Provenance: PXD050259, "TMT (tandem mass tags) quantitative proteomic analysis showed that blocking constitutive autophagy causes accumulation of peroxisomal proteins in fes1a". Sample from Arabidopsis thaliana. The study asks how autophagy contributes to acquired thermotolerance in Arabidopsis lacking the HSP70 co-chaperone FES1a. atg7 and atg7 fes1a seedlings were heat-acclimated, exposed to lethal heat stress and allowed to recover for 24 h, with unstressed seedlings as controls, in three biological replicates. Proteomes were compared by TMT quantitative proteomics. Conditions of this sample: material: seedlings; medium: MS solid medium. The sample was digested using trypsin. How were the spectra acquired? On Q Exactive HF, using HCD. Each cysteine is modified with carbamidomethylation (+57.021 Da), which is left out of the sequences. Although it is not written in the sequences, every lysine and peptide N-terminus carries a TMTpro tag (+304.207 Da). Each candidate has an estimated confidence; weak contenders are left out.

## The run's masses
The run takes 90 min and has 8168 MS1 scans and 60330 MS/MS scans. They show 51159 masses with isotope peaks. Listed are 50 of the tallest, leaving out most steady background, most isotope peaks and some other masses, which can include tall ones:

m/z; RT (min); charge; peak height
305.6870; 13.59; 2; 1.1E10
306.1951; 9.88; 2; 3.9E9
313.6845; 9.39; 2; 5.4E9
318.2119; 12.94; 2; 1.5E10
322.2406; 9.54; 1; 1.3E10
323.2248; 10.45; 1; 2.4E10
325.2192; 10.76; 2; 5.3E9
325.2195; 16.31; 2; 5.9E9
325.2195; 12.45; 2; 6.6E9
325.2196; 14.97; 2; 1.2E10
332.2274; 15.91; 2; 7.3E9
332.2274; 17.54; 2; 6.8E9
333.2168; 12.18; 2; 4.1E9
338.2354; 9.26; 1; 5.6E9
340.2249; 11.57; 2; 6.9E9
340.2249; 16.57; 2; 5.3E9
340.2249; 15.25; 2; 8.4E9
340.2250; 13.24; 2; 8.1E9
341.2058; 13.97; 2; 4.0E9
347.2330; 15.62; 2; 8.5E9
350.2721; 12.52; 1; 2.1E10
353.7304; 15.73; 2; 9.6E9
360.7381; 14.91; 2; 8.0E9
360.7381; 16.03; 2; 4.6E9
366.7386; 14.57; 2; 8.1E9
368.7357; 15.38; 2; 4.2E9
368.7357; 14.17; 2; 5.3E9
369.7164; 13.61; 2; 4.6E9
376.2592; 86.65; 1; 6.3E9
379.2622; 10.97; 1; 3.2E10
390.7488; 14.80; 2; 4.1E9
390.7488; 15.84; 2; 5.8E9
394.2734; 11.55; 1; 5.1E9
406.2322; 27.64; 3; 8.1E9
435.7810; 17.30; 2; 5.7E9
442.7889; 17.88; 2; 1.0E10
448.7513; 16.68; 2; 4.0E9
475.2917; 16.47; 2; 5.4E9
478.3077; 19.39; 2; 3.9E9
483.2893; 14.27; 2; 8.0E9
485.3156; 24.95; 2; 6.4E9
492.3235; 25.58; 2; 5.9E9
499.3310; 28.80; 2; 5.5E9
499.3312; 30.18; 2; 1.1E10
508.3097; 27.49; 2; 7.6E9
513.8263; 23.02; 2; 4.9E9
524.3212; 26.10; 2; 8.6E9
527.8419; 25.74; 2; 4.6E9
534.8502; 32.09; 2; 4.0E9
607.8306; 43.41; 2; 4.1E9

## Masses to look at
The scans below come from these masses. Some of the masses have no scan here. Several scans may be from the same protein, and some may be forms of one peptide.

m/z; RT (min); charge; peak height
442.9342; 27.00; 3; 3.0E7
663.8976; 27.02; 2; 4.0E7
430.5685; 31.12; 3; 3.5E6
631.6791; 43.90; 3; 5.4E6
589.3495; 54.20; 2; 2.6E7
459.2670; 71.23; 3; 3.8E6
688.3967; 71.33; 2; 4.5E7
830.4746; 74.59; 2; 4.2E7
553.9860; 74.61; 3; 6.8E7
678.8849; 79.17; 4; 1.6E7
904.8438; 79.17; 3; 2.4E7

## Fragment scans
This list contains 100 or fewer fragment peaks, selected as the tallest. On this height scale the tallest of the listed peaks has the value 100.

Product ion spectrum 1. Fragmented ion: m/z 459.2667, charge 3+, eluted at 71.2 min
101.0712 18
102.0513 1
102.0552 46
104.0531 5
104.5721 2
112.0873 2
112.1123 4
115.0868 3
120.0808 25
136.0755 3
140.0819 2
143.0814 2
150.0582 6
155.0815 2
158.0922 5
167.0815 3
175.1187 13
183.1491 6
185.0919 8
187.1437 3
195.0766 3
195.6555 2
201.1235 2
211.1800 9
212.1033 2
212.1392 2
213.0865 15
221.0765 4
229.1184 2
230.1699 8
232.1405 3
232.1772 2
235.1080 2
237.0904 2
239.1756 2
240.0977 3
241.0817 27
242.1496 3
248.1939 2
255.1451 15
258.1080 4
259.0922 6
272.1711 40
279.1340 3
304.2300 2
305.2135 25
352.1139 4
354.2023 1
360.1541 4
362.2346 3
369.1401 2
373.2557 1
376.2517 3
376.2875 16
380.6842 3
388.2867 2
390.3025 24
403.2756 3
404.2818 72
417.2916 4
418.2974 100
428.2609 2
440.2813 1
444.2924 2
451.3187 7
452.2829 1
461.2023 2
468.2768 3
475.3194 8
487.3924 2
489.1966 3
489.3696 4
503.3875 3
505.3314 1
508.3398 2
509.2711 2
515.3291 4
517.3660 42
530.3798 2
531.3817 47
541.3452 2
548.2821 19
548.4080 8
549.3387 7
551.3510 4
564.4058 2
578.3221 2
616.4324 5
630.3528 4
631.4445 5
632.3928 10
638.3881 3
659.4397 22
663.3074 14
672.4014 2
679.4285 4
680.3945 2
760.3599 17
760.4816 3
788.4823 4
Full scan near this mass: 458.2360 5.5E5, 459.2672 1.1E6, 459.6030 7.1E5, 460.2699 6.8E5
Fragment annotation: [(175.1187, "y1"), (272.1711, "y2"), (548.2821, "y4"), (663.3074, "y5"), (760.3599, "y6"), (380.6842, "y6^2"), (404.2818, "b1"), (517.3660, "b2"), (616.4324, "b3"), (158.0922, "y1-17"), (255.1451, "y2-17"), (376.2875, "a1"), (489.3696, "a2"), (360.1541, "internal-PDF"), (489.1966, "internal-PDFE"), (102.0552, "imm E"), (112.0873, "imm R-17"), (120.0808, "imm F"), (305.2135, "whole tag")]
Proposed peptide: VIVPDFEPR 99%
From: Ubiquitin-activating enzyme E1 1 (UBA1, P93028)

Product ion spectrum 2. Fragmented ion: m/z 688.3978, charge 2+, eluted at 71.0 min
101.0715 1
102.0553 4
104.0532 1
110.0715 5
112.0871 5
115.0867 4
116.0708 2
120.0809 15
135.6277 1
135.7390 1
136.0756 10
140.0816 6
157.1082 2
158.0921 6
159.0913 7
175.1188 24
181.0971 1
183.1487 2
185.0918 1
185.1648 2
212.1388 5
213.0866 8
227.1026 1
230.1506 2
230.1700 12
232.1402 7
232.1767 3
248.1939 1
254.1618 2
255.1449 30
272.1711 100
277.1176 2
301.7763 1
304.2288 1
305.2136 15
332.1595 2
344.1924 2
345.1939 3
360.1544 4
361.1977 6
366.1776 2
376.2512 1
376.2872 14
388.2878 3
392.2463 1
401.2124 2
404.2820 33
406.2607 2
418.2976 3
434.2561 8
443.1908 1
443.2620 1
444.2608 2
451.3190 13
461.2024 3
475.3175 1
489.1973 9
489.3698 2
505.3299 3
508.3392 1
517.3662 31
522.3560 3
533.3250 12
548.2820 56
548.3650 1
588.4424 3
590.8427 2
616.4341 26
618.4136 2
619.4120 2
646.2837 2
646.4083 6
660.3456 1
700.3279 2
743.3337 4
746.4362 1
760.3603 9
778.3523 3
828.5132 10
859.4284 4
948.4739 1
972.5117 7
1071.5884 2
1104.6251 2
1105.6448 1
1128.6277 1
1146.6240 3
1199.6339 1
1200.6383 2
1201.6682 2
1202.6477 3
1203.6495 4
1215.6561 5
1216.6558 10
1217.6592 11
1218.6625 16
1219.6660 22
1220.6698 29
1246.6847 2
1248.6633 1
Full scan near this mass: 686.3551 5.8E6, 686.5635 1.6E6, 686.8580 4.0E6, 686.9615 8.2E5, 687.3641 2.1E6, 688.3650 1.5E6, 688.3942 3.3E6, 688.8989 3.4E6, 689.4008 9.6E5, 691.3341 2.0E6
The same neutral mass as scan 1, at another charge and at about the same time. The peaks in common include that scan's b1, b2, b3, y1, y2, y4 and y6.
Fragment annotation: [(175.1188, "y1"), (272.1711, "y2"), (401.2124, "y3"), (548.2820, "y4"), (332.1595, "y5^2"), (760.3603, "y6"), (859.4284, "y7"), (972.5117, "y8"), (404.2820, "b1"), (517.3662, "b2"), (616.4341, "b3"), (828.5132, "b5"), (1104.6251, "b7"), (1201.6682, "b8"), (157.1082, "y1-18"), (158.0921, "y1-17"), (254.1618, "y2-18"), (255.1449, "y2-17"), (646.2837, "y5-17"), (743.3337, "y6-17"), (376.2872, "a1"), (489.3698, "a2"), (588.4424, "a3"), (185.0918, "internal-PD-28"), (213.0866, "internal-PD"), (227.1026, "internal-EP"), (277.1176, "internal-FE"), (360.1544, "internal-PDF"), (489.1973, "internal-PDFE"), (102.0553, "imm E"), (112.0871, "imm R-17"), (120.0809, "imm F"), (305.2136, "whole tag")]
Proposed peptide: VIVPDFEPR 99%
From: Ubiquitin-activating enzyme E1 1 (UBA1, P93028)

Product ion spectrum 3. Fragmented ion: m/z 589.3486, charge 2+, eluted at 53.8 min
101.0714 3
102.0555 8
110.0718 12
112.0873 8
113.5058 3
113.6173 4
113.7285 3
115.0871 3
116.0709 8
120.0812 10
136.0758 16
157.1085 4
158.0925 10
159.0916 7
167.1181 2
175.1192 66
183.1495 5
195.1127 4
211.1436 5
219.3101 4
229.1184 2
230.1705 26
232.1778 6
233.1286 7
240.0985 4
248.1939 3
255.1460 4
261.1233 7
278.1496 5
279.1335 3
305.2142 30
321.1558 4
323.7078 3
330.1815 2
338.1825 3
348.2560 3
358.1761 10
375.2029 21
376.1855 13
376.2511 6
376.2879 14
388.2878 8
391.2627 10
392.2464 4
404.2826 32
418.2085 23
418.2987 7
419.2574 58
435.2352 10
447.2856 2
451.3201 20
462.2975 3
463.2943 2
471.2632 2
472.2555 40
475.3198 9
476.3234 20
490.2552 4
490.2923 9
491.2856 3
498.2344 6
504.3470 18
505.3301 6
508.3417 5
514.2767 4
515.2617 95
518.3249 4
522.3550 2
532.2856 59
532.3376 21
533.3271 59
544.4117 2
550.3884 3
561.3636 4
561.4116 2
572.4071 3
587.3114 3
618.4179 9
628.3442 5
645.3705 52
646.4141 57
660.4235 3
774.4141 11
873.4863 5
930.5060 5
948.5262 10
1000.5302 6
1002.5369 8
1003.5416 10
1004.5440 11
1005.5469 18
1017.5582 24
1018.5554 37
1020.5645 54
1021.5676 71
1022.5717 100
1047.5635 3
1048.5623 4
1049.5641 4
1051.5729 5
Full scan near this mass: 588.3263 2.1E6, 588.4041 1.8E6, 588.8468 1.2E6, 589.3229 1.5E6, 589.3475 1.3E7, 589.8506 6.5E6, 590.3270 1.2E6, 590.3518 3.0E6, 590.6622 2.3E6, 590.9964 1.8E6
Fragment annotation: [(175.1192, "y1"), (338.1825, "y2"), (435.2352, "y3"), (532.2856, "y4"), (645.3705, "y5"), (774.4141, "y6"), (404.2826, "b1"), (533.3271, "b2"), (646.4141, "b3"), (157.1085, "y1-18"), (158.0925, "y1-17"), (321.1558, "y2-17"), (418.2085, "y3-17"), (514.2767, "y4-18"), (515.2617, "y4-17"), (628.3442, "y5-17"), (376.2879, "a1"), (505.3301, "a2"), (618.4179, "a3"), (358.1761, "internal-PPY"), (471.2632, "internal-LPPY"), (102.0555, "imm E"), (112.0873, "imm R-17"), (136.0758, "imm Y"), (305.2142, "whole tag")]
Proposed peptide: VELPPYR 99%
From: Ubiquitin-activating enzyme E1 1 (UBA1, P93028)

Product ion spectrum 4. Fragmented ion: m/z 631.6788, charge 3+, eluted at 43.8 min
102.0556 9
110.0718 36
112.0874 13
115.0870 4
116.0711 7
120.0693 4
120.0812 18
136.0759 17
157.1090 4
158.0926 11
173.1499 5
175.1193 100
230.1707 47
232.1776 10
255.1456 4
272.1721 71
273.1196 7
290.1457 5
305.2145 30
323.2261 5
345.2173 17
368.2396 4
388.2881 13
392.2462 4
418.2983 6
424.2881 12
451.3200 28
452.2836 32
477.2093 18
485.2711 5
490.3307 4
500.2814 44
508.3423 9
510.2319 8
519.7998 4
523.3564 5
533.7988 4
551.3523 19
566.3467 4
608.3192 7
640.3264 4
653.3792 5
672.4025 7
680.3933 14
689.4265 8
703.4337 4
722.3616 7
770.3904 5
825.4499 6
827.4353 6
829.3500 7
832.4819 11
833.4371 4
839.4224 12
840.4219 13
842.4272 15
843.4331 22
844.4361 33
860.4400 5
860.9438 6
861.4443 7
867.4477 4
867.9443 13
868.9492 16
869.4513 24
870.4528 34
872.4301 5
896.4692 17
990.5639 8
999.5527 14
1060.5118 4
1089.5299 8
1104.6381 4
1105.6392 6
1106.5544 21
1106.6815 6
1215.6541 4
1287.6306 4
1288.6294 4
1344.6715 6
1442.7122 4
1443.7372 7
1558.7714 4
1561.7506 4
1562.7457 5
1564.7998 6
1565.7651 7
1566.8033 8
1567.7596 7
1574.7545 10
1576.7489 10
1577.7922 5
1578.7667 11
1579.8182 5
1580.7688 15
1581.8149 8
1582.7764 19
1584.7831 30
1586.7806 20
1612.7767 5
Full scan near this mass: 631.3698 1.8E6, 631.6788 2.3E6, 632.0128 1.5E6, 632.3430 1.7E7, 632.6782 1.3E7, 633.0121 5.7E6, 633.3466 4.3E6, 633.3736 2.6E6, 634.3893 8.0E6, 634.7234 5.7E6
Fragment annotation: [(451.3200, "y1"), (566.3467, "y2"), (653.3792, "y3"), (827.4353, "y5"), (689.4265, "b3"), (345.2173, "b3^2"), (533.7988, "b6^2"), (1442.7122, "b10"), (672.4025, "b3-17"), (102.0556, "imm E"), (112.0874, "imm R-17"), (120.0812, "imm F"), (305.2145, "whole tag")]
Proposed peptide: RIDFTESSSDK 90%
From: Ubiquitin-activating enzyme E1 1 (UBA1, P93028)

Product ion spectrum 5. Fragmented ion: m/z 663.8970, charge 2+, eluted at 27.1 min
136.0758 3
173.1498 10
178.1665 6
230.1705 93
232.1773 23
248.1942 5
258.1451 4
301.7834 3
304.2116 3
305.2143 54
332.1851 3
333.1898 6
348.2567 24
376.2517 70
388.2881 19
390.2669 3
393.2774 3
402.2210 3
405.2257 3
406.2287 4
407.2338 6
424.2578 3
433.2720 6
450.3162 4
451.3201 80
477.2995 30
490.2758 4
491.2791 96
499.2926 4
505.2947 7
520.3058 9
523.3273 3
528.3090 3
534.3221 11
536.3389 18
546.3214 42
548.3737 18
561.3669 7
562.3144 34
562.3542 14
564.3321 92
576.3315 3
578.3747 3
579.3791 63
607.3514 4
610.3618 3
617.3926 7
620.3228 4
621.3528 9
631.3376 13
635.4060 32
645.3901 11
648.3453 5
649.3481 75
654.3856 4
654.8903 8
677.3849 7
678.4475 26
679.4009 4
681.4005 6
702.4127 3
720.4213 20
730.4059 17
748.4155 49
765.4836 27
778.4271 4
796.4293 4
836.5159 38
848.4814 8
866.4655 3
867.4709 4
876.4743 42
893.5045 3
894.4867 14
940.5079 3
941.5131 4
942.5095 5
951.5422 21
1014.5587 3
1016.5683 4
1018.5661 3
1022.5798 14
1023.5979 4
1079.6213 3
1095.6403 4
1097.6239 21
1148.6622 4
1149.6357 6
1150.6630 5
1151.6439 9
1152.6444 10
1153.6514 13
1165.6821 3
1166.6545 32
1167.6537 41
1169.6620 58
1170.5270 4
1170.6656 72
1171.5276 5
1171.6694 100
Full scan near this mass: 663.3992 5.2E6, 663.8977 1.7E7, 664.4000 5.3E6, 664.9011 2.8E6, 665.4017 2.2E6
Fragment annotation: [(451.3201, "y1"), (579.3791, "y2"), (678.4475, "y3"), (765.4836, "y4"), (836.5159, "y5"), (951.5422, "y6"), (376.2517, "b1"), (491.2791, "b2"), (562.3144, "b3"), (649.3481, "b4"), (748.4155, "b5"), (876.4743, "b6"), (561.3669, "y2-18"), (562.3542, "y2-17"), (631.3376, "b4-18"), (730.4059, "b5-18"), (348.2567, "a1"), (534.3221, "a3"), (621.3528, "a4"), (720.4213, "a5"), (848.4814, "a6"), (654.8903, "prec-18^2"), (258.1451, "internal-ASV"), (305.2143, "whole tag")]
Proposed peptide: ADASVQK 99%
From: Ubiquitin-activating enzyme E1 1 (UBA1, P93028)

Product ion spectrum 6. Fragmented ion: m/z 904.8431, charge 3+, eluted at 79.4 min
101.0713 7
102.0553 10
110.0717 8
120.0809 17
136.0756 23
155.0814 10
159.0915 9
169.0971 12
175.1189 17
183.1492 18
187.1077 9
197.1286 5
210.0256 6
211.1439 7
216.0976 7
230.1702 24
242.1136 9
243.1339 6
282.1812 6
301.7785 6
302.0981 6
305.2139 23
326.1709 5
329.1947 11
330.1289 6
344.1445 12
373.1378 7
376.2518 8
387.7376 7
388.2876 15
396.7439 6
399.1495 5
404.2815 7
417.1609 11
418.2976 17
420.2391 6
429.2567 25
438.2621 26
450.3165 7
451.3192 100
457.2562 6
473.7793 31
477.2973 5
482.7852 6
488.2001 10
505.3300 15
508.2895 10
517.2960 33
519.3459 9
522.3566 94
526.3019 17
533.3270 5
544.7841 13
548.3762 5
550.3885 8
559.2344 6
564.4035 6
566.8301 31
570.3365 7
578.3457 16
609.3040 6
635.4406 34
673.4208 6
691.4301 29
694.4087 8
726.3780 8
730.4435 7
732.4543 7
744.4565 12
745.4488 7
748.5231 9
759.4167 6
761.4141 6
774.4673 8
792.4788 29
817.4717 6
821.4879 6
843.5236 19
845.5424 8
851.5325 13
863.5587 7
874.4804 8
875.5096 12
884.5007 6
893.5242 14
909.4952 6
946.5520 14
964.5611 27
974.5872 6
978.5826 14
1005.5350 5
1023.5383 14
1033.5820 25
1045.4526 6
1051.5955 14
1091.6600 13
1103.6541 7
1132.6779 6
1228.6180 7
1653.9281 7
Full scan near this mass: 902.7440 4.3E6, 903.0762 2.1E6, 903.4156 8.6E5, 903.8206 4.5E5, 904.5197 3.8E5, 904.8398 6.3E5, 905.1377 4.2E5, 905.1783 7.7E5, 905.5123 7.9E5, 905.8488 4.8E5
Fragment annotation: [(451.3192, "y1"), (522.3566, "y2"), (635.4406, "y3"), (748.5231, "y4"), (863.5587, "y5"), (978.5826, "y6"), (1091.6600, "y7"), (376.2518, "b1"), (477.2973, "b2"), (578.3457, "b3"), (691.4301, "b4"), (792.4788, "b5"), (893.5242, "b6"), (964.5611, "b7"), (1051.5955, "b8"), (505.3300, "y2-17"), (845.5424, "y5-18"), (673.4208, "b4-18"), (774.4673, "b5-18"), (875.5096, "b6-18"), (946.5520, "b7-18"), (1033.5820, "b8-18"), (302.0981, "internal-DDA"), (330.1289, "internal-VDD"), (344.1445, "internal-IDD"), (373.1378, "internal-DDAA"), (417.1609, "internal-SVDD"), (305.2139, "whole tag")]
Proposed peptide: ATTLTTASVDDAAVIDDLIAK 99%
From: Ubiquitin-activating enzyme E1 1 (UBA1, P93028)

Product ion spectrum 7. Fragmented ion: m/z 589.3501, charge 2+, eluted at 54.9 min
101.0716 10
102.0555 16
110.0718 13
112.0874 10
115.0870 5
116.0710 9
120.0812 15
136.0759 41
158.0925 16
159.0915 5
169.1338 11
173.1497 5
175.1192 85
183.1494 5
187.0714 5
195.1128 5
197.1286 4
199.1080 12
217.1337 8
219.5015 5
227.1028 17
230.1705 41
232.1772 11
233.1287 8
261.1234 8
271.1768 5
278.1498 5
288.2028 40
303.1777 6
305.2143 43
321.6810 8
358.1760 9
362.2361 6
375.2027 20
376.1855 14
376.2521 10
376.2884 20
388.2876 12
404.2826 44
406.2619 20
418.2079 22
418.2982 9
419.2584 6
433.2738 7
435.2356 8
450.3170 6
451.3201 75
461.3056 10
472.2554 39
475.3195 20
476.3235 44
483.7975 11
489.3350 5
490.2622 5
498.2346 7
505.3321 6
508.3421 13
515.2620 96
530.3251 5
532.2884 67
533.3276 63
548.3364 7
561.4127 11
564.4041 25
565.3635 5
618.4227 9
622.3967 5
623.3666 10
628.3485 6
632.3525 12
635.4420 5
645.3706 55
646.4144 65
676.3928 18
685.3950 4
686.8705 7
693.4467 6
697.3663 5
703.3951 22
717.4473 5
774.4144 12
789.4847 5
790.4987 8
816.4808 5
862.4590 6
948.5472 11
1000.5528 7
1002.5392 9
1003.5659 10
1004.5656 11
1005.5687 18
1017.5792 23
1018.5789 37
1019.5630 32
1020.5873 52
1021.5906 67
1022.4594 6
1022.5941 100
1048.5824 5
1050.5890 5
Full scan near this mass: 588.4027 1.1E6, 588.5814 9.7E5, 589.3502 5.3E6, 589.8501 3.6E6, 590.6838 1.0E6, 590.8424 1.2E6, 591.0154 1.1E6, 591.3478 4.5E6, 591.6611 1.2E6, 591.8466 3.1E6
The same precursor as scan 3. The peaks in common include scan 3's b1, b2, b3, y1, y3, y4, y5 and y6.
Fragment annotation: [(175.1192, "y1"), (435.2356, "y3"), (532.2884, "y4"), (645.3706, "y5"), (774.4144, "y6"), (404.2826, "b1"), (533.3276, "b2"), (646.4144, "b3"), (158.0925, "y1-17"), (418.2079, "y3-17"), (515.2620, "y4-17"), (628.3485, "y5-17"), (376.2884, "a1"), (505.3321, "a2"), (618.4227, "a3"), (358.1760, "internal-PPY"), (102.0555, "imm E"), (112.0874, "imm R-17"), (136.0759, "imm Y"), (305.2143, "whole tag")]
Proposed peptide: VELPPYR 90%
From: Ubiquitin-activating enzyme E1 1 (UBA1, P93028)
Another precursor seems to contribute: VGSQLGEPEIK (3+, m/z 589.02): y1 451.3201, b2 461.3056, b3 548.3364, y2 564.4041, b4 676.3928, y3 693.4467, b5 789.4847, y4 790.4987

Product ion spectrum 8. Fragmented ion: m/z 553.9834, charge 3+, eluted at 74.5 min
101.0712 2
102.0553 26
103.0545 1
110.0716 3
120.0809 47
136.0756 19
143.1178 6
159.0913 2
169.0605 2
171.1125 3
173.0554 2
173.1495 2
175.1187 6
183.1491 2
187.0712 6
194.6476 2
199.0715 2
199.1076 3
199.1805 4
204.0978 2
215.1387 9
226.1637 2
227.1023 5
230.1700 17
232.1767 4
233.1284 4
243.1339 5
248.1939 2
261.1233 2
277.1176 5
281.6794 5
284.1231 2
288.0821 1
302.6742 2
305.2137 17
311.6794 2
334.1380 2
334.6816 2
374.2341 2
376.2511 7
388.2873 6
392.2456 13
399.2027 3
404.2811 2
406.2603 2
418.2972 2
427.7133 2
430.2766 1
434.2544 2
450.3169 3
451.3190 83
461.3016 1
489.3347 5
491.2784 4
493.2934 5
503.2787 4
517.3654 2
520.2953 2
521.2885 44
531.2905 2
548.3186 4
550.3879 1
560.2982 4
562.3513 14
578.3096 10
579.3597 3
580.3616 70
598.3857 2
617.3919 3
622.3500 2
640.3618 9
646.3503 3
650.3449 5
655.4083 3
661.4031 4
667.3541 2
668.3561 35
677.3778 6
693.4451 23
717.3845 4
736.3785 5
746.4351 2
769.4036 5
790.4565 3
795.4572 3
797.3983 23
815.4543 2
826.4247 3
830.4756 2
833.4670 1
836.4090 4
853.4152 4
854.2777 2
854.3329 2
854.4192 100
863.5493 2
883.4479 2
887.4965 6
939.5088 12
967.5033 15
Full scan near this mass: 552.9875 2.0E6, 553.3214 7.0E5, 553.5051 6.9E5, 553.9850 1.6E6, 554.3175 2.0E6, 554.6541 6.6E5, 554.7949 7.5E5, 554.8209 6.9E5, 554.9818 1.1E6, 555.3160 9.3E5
Fragment annotation: [(451.3190, "y1"), (226.1637, "y1^2"), (580.3616, "y2"), (693.4451, "y3"), (863.5493, "y5"), (392.2456, "b1"), (521.2885, "b2"), (668.3561, "b3"), (797.3983, "b4"), (854.4192, "b5"), (967.5033, "b6"), (562.3513, "y2-18"), (281.6794, "y2-18^2"), (503.2787, "b2-18"), (650.3449, "b3-18"), (836.4090, "b5-18"), (493.2934, "a2"), (640.3618, "a3"), (769.4036, "a4"), (826.4247, "a5"), (939.5088, "a6"), (830.4756, "prec^2"), (143.1178, "internal-GL-28"), (169.0605, "internal-EG-18"), (171.1125, "internal-GL"), (187.0712, "internal-EG"), (215.1387, "internal-LE-28"), (243.1339, "internal-LE"), (277.1176, "internal-EF"), (334.1380, "internal-FEG"), (102.0553, "imm E"), (120.0809, "imm F"), (305.2137, "whole tag")]
Proposed peptide: SEFEGLLEK 90%
From: Ubiquitin-activating enzyme E1 1 (UBA1, P93028) (or a close relative)

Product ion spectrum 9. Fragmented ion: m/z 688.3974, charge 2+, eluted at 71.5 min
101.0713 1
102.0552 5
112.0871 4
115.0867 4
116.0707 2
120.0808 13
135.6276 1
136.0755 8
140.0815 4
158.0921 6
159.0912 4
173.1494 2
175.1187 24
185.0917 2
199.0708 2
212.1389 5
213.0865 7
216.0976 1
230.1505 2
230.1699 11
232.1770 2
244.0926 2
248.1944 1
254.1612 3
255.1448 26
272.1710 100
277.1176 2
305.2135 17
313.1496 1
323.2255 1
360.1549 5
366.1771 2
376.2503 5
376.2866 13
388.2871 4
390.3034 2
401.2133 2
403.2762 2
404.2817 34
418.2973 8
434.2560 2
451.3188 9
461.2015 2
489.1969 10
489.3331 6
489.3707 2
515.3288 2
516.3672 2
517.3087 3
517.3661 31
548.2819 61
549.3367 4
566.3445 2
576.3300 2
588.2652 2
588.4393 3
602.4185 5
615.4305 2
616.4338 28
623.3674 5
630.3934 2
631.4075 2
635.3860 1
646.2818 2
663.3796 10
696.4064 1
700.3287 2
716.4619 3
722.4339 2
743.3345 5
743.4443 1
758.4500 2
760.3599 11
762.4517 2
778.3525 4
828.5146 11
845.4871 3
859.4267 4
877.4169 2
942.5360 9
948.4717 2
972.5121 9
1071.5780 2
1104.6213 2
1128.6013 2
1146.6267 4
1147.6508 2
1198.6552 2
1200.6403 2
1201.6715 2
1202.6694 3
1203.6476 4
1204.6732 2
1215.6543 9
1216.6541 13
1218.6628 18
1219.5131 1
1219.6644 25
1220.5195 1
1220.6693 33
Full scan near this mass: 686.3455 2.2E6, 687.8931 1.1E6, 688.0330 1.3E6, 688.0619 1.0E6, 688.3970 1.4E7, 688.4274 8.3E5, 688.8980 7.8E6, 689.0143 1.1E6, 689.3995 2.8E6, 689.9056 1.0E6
Same precursor as scan 2. The peaks in common include that scan's b8, y1, y2, y3, y4, y6, y7 and y8.
Fragment annotation: [(175.1187, "y1"), (272.1710, "y2"), (401.2133, "y3"), (548.2819, "y4"), (760.3599, "y6"), (859.4267, "y7"), (972.5121, "y8"), (404.2817, "b1"), (517.3661, "b2"), (616.4338, "b3"), (828.5146, "b5"), (1104.6213, "b7"), (1201.6715, "b8"), (158.0921, "y1-17"), (254.1612, "y2-18"), (255.1448, "y2-17"), (646.2818, "y5-17"), (743.3345, "y6-17"), (376.2866, "a1"), (489.3707, "a2"), (588.4393, "a3"), (185.0917, "internal-PD-28"), (213.0865, "internal-PD"), (277.1176, "internal-FE"), (360.1549, "internal-PDF"), (489.1969, "internal-PDFE"), (102.0552, "imm E"), (112.0871, "imm R-17"), (120.0808, "imm F"), (305.2135, "whole tag"), (1202.6694, "b8 isotope")]
Proposed peptide: VIVPDFEPR 99%
From: Ubiquitin-activating enzyme E1 1 (UBA1, P93028)

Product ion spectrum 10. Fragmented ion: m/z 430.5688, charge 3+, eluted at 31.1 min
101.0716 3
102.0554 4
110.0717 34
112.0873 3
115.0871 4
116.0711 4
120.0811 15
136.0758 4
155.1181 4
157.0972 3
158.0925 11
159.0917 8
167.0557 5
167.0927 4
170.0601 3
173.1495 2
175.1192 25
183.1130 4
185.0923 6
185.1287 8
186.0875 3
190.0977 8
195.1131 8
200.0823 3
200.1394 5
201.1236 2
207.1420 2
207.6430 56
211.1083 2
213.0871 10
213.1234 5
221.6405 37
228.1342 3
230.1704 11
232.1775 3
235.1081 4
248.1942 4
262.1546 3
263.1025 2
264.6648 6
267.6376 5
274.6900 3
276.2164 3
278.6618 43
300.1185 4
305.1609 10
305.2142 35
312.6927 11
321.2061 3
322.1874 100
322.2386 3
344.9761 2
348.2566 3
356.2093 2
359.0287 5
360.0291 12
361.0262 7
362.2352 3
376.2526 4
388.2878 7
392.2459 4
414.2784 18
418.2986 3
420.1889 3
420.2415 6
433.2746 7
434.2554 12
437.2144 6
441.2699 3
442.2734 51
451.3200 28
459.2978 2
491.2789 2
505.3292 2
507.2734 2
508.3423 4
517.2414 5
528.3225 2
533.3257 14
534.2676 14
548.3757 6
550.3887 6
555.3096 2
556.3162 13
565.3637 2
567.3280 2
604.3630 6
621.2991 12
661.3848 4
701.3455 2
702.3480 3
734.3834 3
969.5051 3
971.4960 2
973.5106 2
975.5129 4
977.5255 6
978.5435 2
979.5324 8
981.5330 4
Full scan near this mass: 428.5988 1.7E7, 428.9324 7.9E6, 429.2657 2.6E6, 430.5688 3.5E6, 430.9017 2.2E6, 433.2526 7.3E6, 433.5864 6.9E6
Fragment annotation: [(175.1192, "y1"), (322.1874, "y2"), (437.2144, "y3"), (534.2676, "y4"), (267.6376, "y4^2"), (621.2991, "y5"), (734.3834, "y6"), (442.2734, "b1"), (221.6405, "b1^2"), (556.3162, "b2"), (278.6618, "b2^2"), (158.0925, "y1-17"), (305.1609, "y2-17"), (420.1889, "y3-17"), (517.2414, "y4-17"), (414.2784, "a1"), (528.3225, "a2"), (157.0972, "internal-SP-28"), (183.1130, "internal-LS-18"), (185.0923, "internal-SP"), (200.1394, "internal-NL-28"), (201.1236, "internal-LS"), (213.0871, "internal-PD"), (228.1342, "internal-NL"), (235.1081, "internal-DF-28"), (263.1025, "internal-DF"), (300.1185, "internal-SPD"), (110.0717, "imm H"), (112.0873, "imm R-17"), (120.0811, "imm F"), (305.2142, "whole tag")]
Proposed peptide: HNLSPDFR 99%
From: Ubiquitin-activating enzyme E1 1 (UBA1, P93028)

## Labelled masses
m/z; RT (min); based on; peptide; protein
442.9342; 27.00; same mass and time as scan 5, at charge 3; ADASVQK; UBA1
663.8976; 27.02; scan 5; ADASVQK; UBA1
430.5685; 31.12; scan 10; HNLSPDFR; UBA1
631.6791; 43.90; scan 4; RIDFTESSSDK; UBA1
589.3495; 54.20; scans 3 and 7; VELPPYR; UBA1
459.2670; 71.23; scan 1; VIVPDFEPR; UBA1
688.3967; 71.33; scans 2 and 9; VIVPDFEPR; UBA1
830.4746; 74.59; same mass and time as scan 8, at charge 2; SEFEGLLEK; UBA1 (or a close relative)
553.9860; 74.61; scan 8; SEFEGLLEK; UBA1 (or a close relative)
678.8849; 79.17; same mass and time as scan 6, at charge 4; ATTLTTASVDDAAVIDDLIAK; UBA1
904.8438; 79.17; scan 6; ATTLTTASVDDAAVIDDLIAK; UBA1

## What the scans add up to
- Scans 1, 2, 3, 4, 5, 6, 7, 8, 9 and 10: 7 peptides of Ubiquitin-activating enzyme E1 1 (UBA1, P93028). These scans cover residues 29-39, 151-157, 674-682, 822-830, 841-861, 867-874 and 1047-1053 of its 1080 residues. 1 of the peptides could also come from a close relative.